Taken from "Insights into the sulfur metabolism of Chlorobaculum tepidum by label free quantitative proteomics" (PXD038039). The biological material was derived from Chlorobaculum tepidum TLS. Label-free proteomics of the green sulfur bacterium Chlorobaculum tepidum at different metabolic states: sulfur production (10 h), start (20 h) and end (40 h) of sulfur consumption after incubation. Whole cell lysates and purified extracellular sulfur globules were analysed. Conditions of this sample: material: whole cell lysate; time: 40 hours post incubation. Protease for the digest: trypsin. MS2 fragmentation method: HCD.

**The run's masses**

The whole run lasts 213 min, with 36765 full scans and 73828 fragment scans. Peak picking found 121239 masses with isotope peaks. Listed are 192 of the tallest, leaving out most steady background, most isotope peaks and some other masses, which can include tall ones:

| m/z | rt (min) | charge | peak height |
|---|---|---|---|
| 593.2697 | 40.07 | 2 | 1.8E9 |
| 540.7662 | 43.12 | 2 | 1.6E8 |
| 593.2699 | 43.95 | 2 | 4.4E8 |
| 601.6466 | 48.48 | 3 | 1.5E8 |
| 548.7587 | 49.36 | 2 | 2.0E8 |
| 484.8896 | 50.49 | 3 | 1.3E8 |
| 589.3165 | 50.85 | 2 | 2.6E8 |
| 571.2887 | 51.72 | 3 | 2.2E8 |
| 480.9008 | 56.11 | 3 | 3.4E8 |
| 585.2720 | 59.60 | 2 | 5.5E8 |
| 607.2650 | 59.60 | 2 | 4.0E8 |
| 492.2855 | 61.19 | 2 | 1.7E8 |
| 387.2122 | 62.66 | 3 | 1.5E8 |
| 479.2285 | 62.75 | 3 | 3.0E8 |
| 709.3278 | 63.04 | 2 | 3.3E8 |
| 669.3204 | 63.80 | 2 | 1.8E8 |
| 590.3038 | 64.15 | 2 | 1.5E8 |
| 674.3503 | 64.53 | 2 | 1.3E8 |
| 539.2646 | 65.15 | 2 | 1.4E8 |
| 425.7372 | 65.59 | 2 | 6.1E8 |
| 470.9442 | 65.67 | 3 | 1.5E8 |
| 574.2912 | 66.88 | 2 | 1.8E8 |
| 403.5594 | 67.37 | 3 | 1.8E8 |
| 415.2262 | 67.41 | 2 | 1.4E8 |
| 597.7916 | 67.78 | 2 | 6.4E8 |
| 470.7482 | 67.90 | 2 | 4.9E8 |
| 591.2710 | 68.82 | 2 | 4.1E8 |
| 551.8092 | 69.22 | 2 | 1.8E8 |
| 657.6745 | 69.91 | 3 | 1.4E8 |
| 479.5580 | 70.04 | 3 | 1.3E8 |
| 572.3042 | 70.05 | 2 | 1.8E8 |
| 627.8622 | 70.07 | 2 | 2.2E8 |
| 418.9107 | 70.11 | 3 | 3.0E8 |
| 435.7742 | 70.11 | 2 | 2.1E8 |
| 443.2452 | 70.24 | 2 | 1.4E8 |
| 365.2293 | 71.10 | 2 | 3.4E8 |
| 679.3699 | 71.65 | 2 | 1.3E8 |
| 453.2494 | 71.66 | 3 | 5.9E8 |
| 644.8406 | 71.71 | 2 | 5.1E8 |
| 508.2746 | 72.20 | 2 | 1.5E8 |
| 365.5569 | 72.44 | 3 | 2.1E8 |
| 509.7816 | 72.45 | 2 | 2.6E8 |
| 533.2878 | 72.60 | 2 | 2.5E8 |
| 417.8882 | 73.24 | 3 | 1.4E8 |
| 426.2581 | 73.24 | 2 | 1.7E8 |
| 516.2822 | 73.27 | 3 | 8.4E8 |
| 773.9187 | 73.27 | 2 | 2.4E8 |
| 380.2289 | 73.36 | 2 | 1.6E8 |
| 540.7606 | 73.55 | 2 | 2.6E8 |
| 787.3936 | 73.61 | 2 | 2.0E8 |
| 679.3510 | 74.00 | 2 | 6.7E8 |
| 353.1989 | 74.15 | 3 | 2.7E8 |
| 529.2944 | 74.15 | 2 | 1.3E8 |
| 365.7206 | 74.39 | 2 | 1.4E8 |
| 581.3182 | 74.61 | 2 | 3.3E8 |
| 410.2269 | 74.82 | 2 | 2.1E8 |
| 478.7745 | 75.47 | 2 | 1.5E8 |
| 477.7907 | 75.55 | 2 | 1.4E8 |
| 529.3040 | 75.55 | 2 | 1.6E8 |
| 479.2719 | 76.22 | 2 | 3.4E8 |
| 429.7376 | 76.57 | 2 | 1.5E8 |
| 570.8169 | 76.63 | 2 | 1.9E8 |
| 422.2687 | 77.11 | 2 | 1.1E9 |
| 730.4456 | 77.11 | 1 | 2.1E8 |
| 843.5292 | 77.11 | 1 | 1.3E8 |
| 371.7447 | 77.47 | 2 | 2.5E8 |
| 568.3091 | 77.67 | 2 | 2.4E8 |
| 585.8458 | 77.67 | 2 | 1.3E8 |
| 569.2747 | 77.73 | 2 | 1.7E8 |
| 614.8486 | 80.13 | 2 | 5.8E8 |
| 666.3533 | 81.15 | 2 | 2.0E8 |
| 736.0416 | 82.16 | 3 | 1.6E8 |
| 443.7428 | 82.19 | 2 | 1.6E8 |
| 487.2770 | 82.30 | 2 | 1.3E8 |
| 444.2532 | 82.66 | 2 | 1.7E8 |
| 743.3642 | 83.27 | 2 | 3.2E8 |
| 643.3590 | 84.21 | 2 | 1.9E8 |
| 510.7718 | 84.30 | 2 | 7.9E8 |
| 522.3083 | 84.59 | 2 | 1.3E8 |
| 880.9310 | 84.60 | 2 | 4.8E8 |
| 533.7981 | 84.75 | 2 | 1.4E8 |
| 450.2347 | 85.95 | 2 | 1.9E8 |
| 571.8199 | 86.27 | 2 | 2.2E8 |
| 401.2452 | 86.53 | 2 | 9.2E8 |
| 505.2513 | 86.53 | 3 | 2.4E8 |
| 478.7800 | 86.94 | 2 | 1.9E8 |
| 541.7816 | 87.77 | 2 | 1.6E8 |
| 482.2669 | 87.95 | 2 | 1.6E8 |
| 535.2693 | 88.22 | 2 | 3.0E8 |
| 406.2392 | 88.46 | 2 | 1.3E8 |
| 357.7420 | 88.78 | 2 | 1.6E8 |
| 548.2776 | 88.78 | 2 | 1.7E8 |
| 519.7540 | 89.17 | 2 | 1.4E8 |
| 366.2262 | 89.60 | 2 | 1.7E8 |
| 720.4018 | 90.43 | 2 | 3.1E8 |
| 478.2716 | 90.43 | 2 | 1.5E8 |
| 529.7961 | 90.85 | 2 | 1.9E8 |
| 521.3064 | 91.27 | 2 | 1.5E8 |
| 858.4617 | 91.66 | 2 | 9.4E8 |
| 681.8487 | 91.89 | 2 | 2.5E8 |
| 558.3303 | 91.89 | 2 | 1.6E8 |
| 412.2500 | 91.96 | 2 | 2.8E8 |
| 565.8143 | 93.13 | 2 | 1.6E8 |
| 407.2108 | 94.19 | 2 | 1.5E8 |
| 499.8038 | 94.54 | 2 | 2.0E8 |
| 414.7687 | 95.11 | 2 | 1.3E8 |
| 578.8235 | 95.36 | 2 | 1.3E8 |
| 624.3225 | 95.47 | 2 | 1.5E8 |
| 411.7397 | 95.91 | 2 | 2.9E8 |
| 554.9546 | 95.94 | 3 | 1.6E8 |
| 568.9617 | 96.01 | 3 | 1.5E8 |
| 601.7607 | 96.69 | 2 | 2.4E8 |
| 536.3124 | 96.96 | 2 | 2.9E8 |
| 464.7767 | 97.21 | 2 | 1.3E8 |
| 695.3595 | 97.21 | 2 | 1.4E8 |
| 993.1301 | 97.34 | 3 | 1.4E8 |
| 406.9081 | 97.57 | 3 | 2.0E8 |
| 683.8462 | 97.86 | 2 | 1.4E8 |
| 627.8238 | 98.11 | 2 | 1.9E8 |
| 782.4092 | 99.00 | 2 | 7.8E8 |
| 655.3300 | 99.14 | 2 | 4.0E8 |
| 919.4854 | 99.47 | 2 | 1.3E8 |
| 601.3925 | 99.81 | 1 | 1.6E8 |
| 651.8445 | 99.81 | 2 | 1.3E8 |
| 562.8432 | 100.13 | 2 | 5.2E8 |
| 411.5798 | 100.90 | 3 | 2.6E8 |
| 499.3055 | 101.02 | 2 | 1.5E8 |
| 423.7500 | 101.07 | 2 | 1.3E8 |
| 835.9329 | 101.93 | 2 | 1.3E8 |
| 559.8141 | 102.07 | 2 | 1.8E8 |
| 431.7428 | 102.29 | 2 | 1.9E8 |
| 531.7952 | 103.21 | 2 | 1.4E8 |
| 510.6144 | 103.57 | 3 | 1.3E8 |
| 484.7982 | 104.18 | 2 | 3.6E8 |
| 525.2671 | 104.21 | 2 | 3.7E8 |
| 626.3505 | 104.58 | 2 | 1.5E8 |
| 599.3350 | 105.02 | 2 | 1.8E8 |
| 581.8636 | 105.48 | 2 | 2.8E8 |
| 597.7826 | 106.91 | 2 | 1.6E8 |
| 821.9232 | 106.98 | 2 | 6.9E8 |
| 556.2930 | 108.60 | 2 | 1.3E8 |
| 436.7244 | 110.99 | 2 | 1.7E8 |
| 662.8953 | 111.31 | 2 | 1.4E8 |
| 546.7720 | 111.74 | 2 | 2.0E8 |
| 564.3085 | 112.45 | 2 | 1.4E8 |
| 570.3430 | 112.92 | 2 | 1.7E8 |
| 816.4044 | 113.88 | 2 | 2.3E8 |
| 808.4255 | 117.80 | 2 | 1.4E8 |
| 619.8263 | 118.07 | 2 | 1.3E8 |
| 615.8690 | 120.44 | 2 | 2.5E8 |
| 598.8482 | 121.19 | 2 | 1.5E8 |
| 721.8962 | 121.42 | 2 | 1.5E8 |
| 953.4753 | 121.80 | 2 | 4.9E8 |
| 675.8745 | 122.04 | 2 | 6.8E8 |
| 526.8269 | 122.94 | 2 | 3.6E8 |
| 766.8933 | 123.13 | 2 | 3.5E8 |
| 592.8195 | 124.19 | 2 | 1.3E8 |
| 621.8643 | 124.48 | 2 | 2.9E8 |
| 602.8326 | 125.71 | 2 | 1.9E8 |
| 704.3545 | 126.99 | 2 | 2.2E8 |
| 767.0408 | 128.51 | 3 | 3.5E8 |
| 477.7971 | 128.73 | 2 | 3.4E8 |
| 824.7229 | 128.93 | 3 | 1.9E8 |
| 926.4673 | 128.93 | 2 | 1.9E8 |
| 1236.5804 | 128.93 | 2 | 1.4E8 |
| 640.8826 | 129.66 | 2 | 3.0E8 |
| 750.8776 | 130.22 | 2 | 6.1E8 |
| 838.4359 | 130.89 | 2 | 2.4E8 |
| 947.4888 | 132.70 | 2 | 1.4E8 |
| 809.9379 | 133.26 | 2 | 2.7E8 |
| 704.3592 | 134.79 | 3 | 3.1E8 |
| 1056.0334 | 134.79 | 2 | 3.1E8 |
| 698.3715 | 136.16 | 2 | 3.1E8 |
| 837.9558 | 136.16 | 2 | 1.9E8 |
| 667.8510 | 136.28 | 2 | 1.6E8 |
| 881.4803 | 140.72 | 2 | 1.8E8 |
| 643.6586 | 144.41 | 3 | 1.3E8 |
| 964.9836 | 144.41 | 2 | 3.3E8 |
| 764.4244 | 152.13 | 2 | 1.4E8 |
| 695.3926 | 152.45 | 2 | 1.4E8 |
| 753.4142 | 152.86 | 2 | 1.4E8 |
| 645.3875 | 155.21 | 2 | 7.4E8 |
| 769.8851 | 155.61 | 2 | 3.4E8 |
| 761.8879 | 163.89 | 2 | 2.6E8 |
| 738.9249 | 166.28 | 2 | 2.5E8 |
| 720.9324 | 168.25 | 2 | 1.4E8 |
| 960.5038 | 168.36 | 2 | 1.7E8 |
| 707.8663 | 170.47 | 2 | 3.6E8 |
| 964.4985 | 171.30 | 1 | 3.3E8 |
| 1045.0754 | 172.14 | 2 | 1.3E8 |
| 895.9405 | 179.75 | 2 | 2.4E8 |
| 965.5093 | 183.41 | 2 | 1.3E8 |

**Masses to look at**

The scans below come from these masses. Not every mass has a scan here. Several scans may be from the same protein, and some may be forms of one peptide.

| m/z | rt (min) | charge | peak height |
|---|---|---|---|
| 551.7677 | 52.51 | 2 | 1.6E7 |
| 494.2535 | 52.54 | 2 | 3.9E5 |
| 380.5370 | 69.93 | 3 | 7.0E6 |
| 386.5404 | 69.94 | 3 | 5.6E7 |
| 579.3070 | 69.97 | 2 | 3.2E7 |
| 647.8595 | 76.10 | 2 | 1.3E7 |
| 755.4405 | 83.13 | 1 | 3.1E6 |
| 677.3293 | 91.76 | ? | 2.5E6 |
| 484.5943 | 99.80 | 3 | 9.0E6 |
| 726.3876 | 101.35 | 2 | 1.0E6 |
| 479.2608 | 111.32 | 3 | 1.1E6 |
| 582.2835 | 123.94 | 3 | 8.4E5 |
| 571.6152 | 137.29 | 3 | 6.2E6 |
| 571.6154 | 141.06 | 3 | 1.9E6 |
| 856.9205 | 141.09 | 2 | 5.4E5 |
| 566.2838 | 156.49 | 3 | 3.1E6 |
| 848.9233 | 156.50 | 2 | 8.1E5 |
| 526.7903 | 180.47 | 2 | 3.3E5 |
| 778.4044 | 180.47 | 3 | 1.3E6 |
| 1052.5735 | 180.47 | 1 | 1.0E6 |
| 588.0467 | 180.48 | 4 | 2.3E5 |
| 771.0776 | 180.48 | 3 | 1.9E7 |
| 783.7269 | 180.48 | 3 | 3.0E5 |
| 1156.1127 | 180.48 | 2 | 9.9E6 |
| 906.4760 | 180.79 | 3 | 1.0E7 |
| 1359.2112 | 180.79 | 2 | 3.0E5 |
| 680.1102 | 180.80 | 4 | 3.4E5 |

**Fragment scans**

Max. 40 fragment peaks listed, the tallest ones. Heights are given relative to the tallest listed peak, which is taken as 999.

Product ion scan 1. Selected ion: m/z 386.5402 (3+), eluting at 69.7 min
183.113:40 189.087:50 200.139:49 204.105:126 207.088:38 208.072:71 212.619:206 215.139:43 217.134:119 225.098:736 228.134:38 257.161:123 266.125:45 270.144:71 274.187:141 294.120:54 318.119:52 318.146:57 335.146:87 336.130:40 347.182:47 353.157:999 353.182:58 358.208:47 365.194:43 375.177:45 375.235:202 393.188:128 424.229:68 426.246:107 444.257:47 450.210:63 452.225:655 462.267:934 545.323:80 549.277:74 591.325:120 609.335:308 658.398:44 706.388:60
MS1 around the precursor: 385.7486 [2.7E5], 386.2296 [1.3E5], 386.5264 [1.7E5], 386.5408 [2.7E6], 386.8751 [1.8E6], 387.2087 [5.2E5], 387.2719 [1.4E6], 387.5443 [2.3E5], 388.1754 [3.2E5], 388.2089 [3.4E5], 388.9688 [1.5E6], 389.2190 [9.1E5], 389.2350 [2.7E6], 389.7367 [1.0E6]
What each peak is: 189.087 internal ST, 200.139 internal QV-CO, 207.088 b(2)-H2O+, 225.098 b(2)+, 228.134 internal QV, 257.161 y(2)-NH3+, 266.125 internal HQ, 274.187 y(2)+, 335.146 b(3)-H2O+, 336.130 b(3)-NH3+, 353.157 b(3)+, 358.208 y(3)-NH3+, 365.194 internal HQV, 375.235 y(3)+, 424.229 a(4)+, 444.257 y(4)-H2O+, 452.225 b(4)+, 462.267 y(4)+, 549.277 b(5)+, 591.325 y(5)-H2O+, 609.335 y(5)+, 706.388 y(6)+
Top candidate: SHQVPFSTVR (prob. 99%)

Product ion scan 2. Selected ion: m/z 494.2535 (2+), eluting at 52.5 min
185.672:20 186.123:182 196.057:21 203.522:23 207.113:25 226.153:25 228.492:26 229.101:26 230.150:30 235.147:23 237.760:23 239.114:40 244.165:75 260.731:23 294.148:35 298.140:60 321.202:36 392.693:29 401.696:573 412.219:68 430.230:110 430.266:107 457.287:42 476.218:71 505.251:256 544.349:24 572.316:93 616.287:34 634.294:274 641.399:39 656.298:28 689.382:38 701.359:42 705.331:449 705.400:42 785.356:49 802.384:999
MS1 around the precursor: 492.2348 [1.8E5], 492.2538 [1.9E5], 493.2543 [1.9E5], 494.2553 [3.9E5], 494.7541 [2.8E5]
What each peak is: 186.123 b(2)+, 226.153 internal KP, 298.140 internal PAE, 392.693 y(7)-H2O++, 401.696 y(7)++, 505.251 y(4)+, 616.287 y(5)-H2O+, 634.294 y(5)+, 705.331 y(6)+, 785.356 y(7)-NH3+, 802.384 y(7)+
Top candidate: GKPAEGSWR (prob. 99%)

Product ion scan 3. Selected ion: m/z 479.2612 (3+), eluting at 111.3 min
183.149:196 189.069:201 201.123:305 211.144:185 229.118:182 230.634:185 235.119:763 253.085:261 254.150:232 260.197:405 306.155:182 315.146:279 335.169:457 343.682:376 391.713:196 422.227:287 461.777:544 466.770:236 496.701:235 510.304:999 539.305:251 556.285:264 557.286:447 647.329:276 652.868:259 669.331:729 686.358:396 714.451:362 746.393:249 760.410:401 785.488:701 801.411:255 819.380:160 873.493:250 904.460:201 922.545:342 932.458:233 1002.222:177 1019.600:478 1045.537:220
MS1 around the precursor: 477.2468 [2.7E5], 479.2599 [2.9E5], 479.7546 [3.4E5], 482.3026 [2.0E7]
What each peak is: 189.069 b(2)+, 260.197 y(2)+, 306.155 internal PHA, 461.777 y(9)++, 510.304 y(10)++, 652.868 y(13)++, 714.451 y(7)+, 785.488 y(8)+, 922.545 y(9)+, 1019.600 y(10)+
Top candidate: MGDIPHANGGLLLK (prob. 99%)

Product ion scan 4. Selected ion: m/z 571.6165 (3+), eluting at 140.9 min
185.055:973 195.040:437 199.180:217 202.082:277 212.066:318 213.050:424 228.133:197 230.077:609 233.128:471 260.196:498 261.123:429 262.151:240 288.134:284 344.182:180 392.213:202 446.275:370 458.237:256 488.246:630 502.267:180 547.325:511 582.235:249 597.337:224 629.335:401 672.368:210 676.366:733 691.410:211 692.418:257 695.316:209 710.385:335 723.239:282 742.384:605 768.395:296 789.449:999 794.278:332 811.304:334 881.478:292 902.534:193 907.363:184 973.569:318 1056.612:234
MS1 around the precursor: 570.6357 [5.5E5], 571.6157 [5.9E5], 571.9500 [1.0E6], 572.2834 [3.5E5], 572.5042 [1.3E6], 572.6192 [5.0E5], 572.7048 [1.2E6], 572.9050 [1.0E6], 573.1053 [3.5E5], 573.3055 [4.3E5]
What each peak is: 202.082 a(2)+, 212.066 b(2)-H2O+, 213.050 b(2)-NH3+, 230.077 b(2)+, 260.196 y(2)+, 288.134 internal TW, 344.182 internal LET, 446.275 y(3)+, 547.325 y(4)+, 582.235 internal PEHM[Oxidation]A, 597.337 y(10)-CH4SO++, 629.335 y(10)++, 676.366 y(5)+, 695.316 internal PEHM[Oxidation]AL, 710.385 y(12)-CH4SO++, 723.239 b(6)-NH3+, 742.384 y(12)++, 789.449 y(6)+, 794.278 b(7)-NH3+, 811.304 b(7)+, 902.534 y(7)+, 907.363 b(8)-NH3+, 973.569 y(8)+, 1056.612 y(9)-CH4SO+
Top candidate: DNPEHM[Oxidation]ALLETWLK (prob. 99%)

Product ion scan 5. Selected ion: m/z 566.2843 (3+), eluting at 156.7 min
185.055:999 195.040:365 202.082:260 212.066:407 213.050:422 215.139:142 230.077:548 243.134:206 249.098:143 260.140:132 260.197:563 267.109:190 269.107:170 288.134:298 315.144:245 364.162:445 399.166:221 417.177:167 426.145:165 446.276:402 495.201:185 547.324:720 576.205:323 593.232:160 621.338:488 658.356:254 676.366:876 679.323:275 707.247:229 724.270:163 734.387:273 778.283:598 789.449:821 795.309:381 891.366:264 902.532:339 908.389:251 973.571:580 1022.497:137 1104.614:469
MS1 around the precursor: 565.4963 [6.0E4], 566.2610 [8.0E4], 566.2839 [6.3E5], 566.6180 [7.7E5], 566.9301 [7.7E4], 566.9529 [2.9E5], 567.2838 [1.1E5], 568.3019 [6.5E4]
Compared with scan 4, the neutral mass is about 16.00 Da lighter. Recurring here: that scan's b(2)+, y(2)+, y(3)+, y(4)+, y(5)+, y(6)+, y(7)+ and y(8)+. Shifted by that mass, divided by the ion's charge: scan 4's b(7)+ to 795.309, y(10)++ to 621.338, y(12)++ to 734.387.
What each peak is: 202.082 a(2)+, 212.066 b(2)-H2O+, 213.050 b(2)-NH3+, 215.139 internal LE-CO, 230.077 b(2)+, 243.134 internal LE, 249.098 internal EH-H2O, 260.140 internal TW-CO, 260.197 y(2)+, 267.109 internal EH, 269.107 internal HM, 288.134 internal TW, 364.162 internal PEH, 399.166 internal ETW-H2O, 417.177 internal ETW, 446.276 y(3)+, 495.201 internal PEHM, 547.324 y(4)+, 576.205 b(5)-NH3+, 593.232 b(5)+, 621.338 y(10)++, 658.356 y(5)-H2O+, 676.366 y(5)+, 679.323 internal PEHMAL, 707.247 b(6)-NH3+, 724.270 b(6)+, 734.387 y(12)++, 778.283 b(7)-NH3+, 789.449 y(6)+, 795.309 b(7)+, 891.366 b(8)-NH3+, 902.532 y(7)+, 908.389 b(8)+, 973.571 y(8)+, 1104.614 y(9)+
Top candidate: DNPEHMALLETWLK (prob. 99%)

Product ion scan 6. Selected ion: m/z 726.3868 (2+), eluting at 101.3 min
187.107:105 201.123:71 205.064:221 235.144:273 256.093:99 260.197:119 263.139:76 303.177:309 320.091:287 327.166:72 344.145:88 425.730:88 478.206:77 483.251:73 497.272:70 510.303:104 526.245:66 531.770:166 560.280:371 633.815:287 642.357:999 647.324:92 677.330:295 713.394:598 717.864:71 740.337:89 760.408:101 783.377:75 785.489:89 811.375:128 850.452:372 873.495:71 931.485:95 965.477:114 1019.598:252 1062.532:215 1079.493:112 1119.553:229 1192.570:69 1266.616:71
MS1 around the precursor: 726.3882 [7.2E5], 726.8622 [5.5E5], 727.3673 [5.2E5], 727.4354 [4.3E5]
Compared with scan 3, the neutral mass is about 16.00 Da heavier. Shared peaks include that scan's y(2)+, y(8)+, y(10)+ and y(10)++. Shifted by that mass: that scan's b(2)+ to 205.064.
What each peak is: 205.064 b(2)+, 256.093 b(3)-CH4SO+, 260.197 y(2)+, 320.091 b(3)+, 510.303 y(10)++, 785.489 y(8)+, 1019.598 y(10)+, 1079.493 b(11)+, 1192.570 b(12)+
Top candidate: M[Oxidation]GDIPHANGGLLLK (prob. 90%)

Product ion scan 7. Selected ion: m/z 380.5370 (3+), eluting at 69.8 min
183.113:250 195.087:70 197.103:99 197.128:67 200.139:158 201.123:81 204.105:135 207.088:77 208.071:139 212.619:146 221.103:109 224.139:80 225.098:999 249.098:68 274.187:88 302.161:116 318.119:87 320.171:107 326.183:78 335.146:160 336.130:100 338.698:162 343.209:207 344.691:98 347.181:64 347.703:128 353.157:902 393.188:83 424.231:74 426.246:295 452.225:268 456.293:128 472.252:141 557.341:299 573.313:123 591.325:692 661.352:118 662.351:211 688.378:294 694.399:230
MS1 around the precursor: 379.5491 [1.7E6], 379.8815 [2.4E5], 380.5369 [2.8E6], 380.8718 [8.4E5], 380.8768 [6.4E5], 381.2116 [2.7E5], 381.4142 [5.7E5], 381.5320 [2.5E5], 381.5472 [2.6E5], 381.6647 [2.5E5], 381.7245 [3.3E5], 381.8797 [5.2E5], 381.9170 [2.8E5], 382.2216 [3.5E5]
Against scan 1, this peptide measures about 18.01 Da lighter. Shared peaks include that scan's b(2)+, b(3)+, b(4)+ and y(2)+. Shifted by that mass: scan 1's y(5)+ to 591.325, y(6)+ to 688.378.
What each peak is: 183.113 internal T[Dehydrated]V, 197.103 a(2)+, 197.128 internal VP, 207.088 b(2)-H2O+, 225.098 b(2)+, 274.187 y(2)+, 335.146 b(3)-H2O+, 336.130 b(3)-NH3+, 344.691 y(6)++, 353.157 b(3)+, 424.231 a(4)+, 426.246 y(4)-H2O+, 452.225 b(4)+, 472.252 internal QVPF, 573.313 y(5)-H2O+, 591.325 y(5)+, 688.378 y(6)+
Top candidate: SHQVPFST[Dehydrated]VR (prob. 55%) or SHQVPFS[Dehydrated]TVR (prob. 30%)

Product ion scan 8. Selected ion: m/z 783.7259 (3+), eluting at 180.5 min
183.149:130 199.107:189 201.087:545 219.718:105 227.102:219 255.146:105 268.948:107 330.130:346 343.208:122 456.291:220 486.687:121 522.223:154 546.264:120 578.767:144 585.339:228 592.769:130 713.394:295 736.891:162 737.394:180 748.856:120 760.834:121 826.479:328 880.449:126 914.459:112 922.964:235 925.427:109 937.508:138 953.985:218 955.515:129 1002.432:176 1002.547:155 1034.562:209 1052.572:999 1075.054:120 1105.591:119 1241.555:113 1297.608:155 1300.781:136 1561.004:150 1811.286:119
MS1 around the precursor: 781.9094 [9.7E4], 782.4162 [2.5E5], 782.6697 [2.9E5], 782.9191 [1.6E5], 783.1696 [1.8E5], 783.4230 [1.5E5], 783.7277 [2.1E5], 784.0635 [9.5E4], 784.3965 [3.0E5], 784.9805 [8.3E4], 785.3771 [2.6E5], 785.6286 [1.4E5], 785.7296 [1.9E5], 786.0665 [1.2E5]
What each peak is: 199.107 internal PE-CO, 201.087 b(2)+, 227.102 internal PE, 255.146 y(2)-NH3+, 330.130 b(3)+, 343.208 y(3)+, 456.291 y(4)+, 585.339 y(5)+, 713.394 y(6)+, 826.479 y(7)+, 880.449 y(16)++, 937.508 y(8)-H2O+, 953.985 y(17)++, 955.515 y(8)+, 1034.562 y(9)-H2O+, 1052.572 y(9)+, 1075.054 y(19)++, 1297.608 b(12)+
Top candidate: AEELFTADGVLLPELQELAPR with a calcium ion in place of two protons (+37.947 Da) (unlocalised) (prob. 90%)

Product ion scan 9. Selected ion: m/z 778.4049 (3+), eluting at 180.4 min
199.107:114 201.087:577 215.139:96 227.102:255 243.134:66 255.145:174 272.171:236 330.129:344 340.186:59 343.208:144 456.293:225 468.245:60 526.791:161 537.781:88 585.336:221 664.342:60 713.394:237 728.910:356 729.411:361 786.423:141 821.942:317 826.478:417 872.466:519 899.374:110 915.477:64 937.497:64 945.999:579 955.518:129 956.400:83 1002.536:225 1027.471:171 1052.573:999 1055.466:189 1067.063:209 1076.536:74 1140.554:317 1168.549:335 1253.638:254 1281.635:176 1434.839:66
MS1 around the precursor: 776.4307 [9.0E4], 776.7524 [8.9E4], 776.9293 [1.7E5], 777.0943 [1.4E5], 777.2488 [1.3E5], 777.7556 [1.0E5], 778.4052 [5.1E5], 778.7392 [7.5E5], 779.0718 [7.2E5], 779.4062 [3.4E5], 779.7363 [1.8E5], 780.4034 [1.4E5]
Against scan 8, the neutral mass is about 15.96 Da lighter. Shared peaks include scan 8's b(3)+, y(3)+, y(4)+, y(5)+, y(6)+, y(7)+, y(8)+ and y(9)+. Shifted by that mass, divided by the ion's charge: that scan's b(12)+ to 1281.635, y(16)++ to 872.466, y(17)++ to 945.999, y(19)++ to 1067.063.
What each peak is: 199.107 internal PE-CO, 201.087 b(2)+, 215.139 internal EL-CO, 227.102 internal PE, 243.134 internal EL, 255.145 y(2)-NH3+, 272.171 y(2)+, 330.129 b(3)+, 340.186 internal LPE, 343.208 y(3)+, 456.293 y(4)+, 468.245 internal PELQ, 526.791 y(9)++, 585.336 y(5)+, 713.394 y(6)+, 786.423 y(14)++, 821.942 y(15)++, 826.478 y(7)+, 872.466 y(16)++, 899.374 b(8)+, 945.999 y(17)++, 955.518 y(8)+, 956.400 b(9)+, 1002.536 y(18)++, 1027.471 a(10)+, 1052.573 y(9)+, 1055.466 b(10)+, 1067.063 y(19)++, 1140.554 a(11)+, 1168.549 b(11)+, 1253.638 a(12)+, 1281.635 b(12)+, 1434.839 y(13)+
Top candidate: AEELFTADGVLLPELQELAPR, carrying a sodium ion in place of a proton (+21.982 Da) at an undetermined site (prob. 90%)

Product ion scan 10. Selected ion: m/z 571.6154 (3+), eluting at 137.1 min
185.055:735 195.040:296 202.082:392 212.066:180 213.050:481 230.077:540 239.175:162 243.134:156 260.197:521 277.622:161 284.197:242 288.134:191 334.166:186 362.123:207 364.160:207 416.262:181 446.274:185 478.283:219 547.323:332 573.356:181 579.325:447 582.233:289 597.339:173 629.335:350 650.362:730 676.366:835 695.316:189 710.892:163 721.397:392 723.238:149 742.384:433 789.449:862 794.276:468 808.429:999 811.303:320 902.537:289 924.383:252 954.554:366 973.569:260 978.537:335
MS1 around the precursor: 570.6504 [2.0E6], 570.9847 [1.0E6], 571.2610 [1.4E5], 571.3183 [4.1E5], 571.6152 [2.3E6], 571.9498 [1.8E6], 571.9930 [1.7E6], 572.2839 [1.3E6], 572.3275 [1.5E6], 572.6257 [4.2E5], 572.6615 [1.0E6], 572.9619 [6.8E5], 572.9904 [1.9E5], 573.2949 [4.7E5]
Same precursor as scan 4, but 4 min earlier. Shared peaks include scan 4's y(3)+, y(4)+, y(5)+, y(6)+, y(7)+, y(8)+, y(10)++ and y(12)++.
What each peak is: 202.082 a(2)+, 212.066 b(2)-H2O+, 213.050 b(2)-NH3+, 230.077 b(2)+, 243.134 internal LE, 260.197 y(2)+, 288.134 internal TW, 362.123 b(6)-NH3++, 364.160 internal PEH, 446.274 y(3)+, 478.283 y(8)-H2O++, 547.323 y(4)+, 582.233 internal PEHM[Oxidation]A, 597.339 y(10)-CH4SO++, 629.335 y(10)++, 676.366 y(5)+, 695.316 internal PEHM[Oxidation]AL, 723.238 b(6)-NH3+, 742.384 y(12)++, 789.449 y(6)+, 794.276 b(7)-NH3+, 811.303 b(7)+, 902.537 y(7)+, 924.383 b(8)+, 973.569 y(8)+
Top candidate: DNPEHM[Oxidation]ALLETWLK (prob. 99%)

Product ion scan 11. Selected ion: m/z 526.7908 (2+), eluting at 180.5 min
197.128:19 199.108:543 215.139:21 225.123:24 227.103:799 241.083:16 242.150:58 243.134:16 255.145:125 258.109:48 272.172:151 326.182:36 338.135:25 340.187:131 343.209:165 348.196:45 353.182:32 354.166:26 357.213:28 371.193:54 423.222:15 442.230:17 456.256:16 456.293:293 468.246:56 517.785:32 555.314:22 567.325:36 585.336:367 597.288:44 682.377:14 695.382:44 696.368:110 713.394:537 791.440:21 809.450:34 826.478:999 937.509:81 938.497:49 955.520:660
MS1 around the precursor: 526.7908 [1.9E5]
Relative to scan 9, the neutral mass is about 1280.63 Da lighter. The two peak together, so the shorter may have broken off the longer in the ion source. Recurring here: scan 9's y(2)+, y(3)+, y(4)+, y(5)+, y(6)+, y(7)+ and y(8)+.
What each peak is: 199.108 a(2)+, 215.139 internal EL-CO, 225.123 internal EL-H2O, 227.103 b(2)+, 242.150 internal LQ, 243.134 internal EL, 255.145 y(2)-NH3+, 258.109 internal QE, 272.172 y(2)+, 326.182 y(3)-NH3+, 340.187 b(3)+, 343.209 y(3)+, 348.196 y(6)-H2O++, 353.182 internal ELQ-H2O, 371.193 internal ELQ, 442.230 internal QELA, 456.293 y(4)+, 468.246 b(4)+, 517.785 precursor-H2O++, 567.325 y(5)-H2O+, 585.336 y(5)+, 597.288 b(5)+, 695.382 y(6)-H2O+, 696.368 y(6)-NH3+, 713.394 y(6)+, 809.450 y(7)-NH3+, 826.478 y(7)+, 937.509 y(8)-H2O+, 938.497 y(8)-NH3+, 955.520 y(8)+
Top candidate: PELQELAPR (prob. 99%)

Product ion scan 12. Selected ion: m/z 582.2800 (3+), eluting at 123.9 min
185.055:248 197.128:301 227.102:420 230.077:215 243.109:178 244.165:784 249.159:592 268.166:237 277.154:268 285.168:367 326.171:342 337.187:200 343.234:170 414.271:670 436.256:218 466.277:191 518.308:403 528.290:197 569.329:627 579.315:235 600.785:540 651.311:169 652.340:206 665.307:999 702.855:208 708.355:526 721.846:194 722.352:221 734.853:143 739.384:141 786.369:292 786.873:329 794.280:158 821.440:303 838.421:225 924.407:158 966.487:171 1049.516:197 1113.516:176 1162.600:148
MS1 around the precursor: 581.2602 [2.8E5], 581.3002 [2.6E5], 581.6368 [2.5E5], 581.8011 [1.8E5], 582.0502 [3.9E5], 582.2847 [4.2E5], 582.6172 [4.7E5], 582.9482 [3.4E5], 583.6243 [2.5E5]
What each peak is: 230.077 b(2)+, 579.315 y(4)+, 708.355 y(5)+, 794.280 b(7)-NH3+, 821.440 y(6)+
Top candidate: DNPEHM[Oxidation]ALLETW[Dioxidation]LK (prob. 35%)

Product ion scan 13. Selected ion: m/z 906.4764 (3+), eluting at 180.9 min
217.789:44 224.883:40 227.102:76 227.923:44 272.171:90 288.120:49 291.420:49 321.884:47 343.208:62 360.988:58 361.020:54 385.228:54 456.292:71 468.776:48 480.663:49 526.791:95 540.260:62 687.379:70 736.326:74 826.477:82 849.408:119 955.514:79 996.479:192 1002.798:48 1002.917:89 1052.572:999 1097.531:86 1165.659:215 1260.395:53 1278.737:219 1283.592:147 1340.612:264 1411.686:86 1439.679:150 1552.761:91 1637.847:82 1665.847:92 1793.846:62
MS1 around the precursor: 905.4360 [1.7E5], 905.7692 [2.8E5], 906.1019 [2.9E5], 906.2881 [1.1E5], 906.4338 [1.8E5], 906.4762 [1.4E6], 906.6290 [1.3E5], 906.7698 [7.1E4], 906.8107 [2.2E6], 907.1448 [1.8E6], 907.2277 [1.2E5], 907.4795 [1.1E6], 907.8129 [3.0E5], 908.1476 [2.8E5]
Relative to scan 11, the neutral mass is about 1664.84 Da heavier. Shared peaks include scan 11's y(2)+, y(3)+, y(4)+, y(7)+ and y(8)+.
What each peak is: 227.102 internal PE, 272.171 y(2)+, 288.120 internal TAD, 343.208 y(3)+, 456.292 y(4)+, 526.791 y(9)++, 540.260 b(9)-H2O++, 736.326 b(6)+, 826.477 y(7)+, 849.408 b(7)+, 955.514 y(8)+, 996.479 b(8)+, 1052.572 y(9)+, 1097.531 b(9)+, 1165.659 y(10)+, 1278.737 y(11)+, 1283.592 b(11)+, 1340.612 b(12)+, 1411.686 a(13)+, 1439.679 b(13)+, 1552.761 b(14)+, 1637.847 a(15)+, 1665.847 b(15)+
Top candidate: SYRAEELFTADGVLLPELQELAPR (prob. 99%)

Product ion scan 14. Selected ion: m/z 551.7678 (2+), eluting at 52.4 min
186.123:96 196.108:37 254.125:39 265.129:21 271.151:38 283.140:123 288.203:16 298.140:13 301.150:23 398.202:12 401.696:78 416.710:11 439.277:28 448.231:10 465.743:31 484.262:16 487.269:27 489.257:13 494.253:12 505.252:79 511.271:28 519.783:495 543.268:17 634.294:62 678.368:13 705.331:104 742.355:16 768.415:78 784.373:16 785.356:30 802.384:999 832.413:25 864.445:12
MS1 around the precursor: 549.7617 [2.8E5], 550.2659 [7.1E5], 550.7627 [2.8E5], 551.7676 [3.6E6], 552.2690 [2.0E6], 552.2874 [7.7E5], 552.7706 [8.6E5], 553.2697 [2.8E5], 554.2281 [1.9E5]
Compared with scan 2, the neutral mass is about 115.03 Da heavier. Recurring here: that scan's y(4)+, y(5)+, y(6)+, y(7)+ and y(7)++. Moved by the same mass: scan 2's b(2)+ to 301.150 (b(3)+ here).
What each peak is: 186.123 internal GK, 283.140 b(3)-H2O+, 298.140 internal PAE, 301.150 b(3)+, 398.202 b(4)+, 401.696 y(7)++, 448.231 y(3)+, 465.743 y(8)++, 494.253 y(9)++, 505.252 y(4)+, 634.294 y(5)+, 705.331 y(6)+, 784.373 y(7)-H2O+, 785.356 y(7)-NH3+, 802.384 y(7)+
Top candidate: DGKPAEGSWR (prob. 99%)

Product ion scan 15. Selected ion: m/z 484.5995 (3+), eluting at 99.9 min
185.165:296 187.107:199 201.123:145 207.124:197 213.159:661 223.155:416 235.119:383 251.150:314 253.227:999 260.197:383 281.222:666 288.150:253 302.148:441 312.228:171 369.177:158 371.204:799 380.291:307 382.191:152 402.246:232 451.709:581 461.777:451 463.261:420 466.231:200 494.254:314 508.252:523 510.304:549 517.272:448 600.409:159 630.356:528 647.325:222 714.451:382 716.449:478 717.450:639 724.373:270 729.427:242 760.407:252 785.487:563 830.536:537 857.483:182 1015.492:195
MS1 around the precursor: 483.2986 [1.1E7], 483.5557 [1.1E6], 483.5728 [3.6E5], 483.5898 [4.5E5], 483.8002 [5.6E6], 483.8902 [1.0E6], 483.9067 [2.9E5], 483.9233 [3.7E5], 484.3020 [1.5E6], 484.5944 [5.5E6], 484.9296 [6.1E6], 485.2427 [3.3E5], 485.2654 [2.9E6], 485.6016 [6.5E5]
Same neutral mass as scan 6, at another charge. Shared peaks include scan 6's y(2)+, y(8)+ and y(10)++.
What each peak is: 260.197 y(2)+, 369.177 b(4)-CH4SO+, 461.777 y(9)++, 463.261 precursor-CH4SO+++, 466.231 b(5)-CH4SO+, 510.304 y(10)++, 600.409 y(6)+, 714.451 y(7)+, 785.487 y(8)+, 1015.492 b(11)-CH4SO+
Top candidate: M[Oxidation]GDIPHANGGLLLK (prob. 85%)

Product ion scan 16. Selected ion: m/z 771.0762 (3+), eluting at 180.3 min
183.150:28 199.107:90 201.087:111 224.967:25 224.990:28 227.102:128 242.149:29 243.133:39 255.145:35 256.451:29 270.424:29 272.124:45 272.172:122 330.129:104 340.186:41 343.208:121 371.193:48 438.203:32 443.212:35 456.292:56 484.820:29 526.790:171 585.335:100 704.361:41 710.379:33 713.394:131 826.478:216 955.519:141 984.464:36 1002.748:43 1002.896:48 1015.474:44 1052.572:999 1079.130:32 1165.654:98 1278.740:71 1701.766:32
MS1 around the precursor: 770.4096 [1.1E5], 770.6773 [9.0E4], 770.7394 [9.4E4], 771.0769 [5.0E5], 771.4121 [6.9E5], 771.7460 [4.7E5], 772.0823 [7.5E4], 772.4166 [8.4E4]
Compared with scan 9, this peptide measures about 21.99 Da lighter. Shared peaks include scan 9's y(3)+, y(4)+, y(5)+, y(6)+, y(7)+, y(8)+, y(9)+ and y(9)++.
What each peak is: 199.107 internal PE-CO, 201.087 b(2)+, 227.102 internal PE, 242.149 internal LQ, 243.133 internal EL, 255.145 y(2)-NH3+, 272.124 internal DGV, 272.172 y(2)+, 330.129 b(3)+, 340.186 internal LPE, 343.208 y(3)+, 371.193 internal ELQ, 443.212 b(4)+, 456.292 y(4)+, 526.790 y(9)++, 585.335 y(5)+, 713.394 y(6)+, 826.478 y(7)+, 955.519 y(8)+, 1015.474 b(10)-H2O+, 1052.572 y(9)+, 1165.654 y(10)+, 1278.740 y(11)+
Top candidate: AEELFTADGVLLPELQELAPR (prob. 99%)

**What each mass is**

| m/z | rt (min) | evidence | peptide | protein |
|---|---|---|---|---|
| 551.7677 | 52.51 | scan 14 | DGKPAEGSWR | CT1524 |
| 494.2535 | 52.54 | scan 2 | GKPAEGSWR | CT1524 |
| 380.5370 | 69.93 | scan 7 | SHQVPFST[Dehydrated]VR (site uncertain) | CT1524 |
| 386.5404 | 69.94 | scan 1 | SHQVPFSTVR | CT1524 |
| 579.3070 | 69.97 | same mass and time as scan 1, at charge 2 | SHQVPFSTVR | CT1524 |
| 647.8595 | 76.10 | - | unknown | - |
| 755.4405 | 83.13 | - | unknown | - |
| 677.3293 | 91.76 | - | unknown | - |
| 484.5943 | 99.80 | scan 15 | M[Oxidation]GDIPHANGGLLLK | CT1524 |
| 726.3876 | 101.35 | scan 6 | M[Oxidation]GDIPHANGGLLLK | CT1524 |
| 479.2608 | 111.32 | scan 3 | MGDIPHANGGLLLK | CT1524 |
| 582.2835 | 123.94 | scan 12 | DNPEHM[Oxidation]ALLETW[Dioxidation]LK (only a guess) | CT1524, if the peptide is right |
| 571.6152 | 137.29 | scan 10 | DNPEHM[Oxidation]ALLETWLK | CT1524 |
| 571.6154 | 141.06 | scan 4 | DNPEHM[Oxidation]ALLETWLK | CT1524 |
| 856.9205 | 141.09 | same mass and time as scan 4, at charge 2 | DNPEHM[Oxidation]ALLETWLK | CT1524 |
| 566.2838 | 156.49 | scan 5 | DNPEHMALLETWLK | CT1524 |
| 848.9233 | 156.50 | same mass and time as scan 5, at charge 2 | DNPEHMALLETWLK | CT1524 |
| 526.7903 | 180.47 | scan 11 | PELQELAPR | CT1524 |
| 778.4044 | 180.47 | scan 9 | AEELFTADGVLLPELQELAPR plus a sodium ion in place of a proton (+21.982 Da), site not determined | CT1524 |
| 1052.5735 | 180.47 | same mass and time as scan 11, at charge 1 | PELQELAPR | CT1524 |
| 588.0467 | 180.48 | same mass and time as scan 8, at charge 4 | AEELFTADGVLLPELQELAPR, carrying a calcium ion in place of two protons (+37.947 Da) at an undetermined site | CT1524 |
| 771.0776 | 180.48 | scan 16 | AEELFTADGVLLPELQELAPR | CT1524 |
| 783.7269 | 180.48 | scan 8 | AEELFTADGVLLPELQELAPR plus a calcium ion in place of two protons (+37.947 Da), site not determined | CT1524 |
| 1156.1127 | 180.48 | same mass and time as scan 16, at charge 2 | AEELFTADGVLLPELQELAPR | CT1524 |
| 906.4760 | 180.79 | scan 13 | SYRAEELFTADGVLLPELQELAPR | CT1524 |
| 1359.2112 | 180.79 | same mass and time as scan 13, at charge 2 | SYRAEELFTADGVLLPELQELAPR | CT1524 |
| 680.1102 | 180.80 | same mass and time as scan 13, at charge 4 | SYRAEELFTADGVLLPELQELAPR | CT1524 |

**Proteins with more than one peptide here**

- Scans 1, 2, 3, 4, 5, 6, 7, 8, 9, 10, 11, 13, 14, 15 and 16: 8 peptides of Probable phosphoketolase (CT1524, Q8KCA0). These scans cover residues 297-354 and 359-372 of its 791 residues. Scan 12 may belong here too.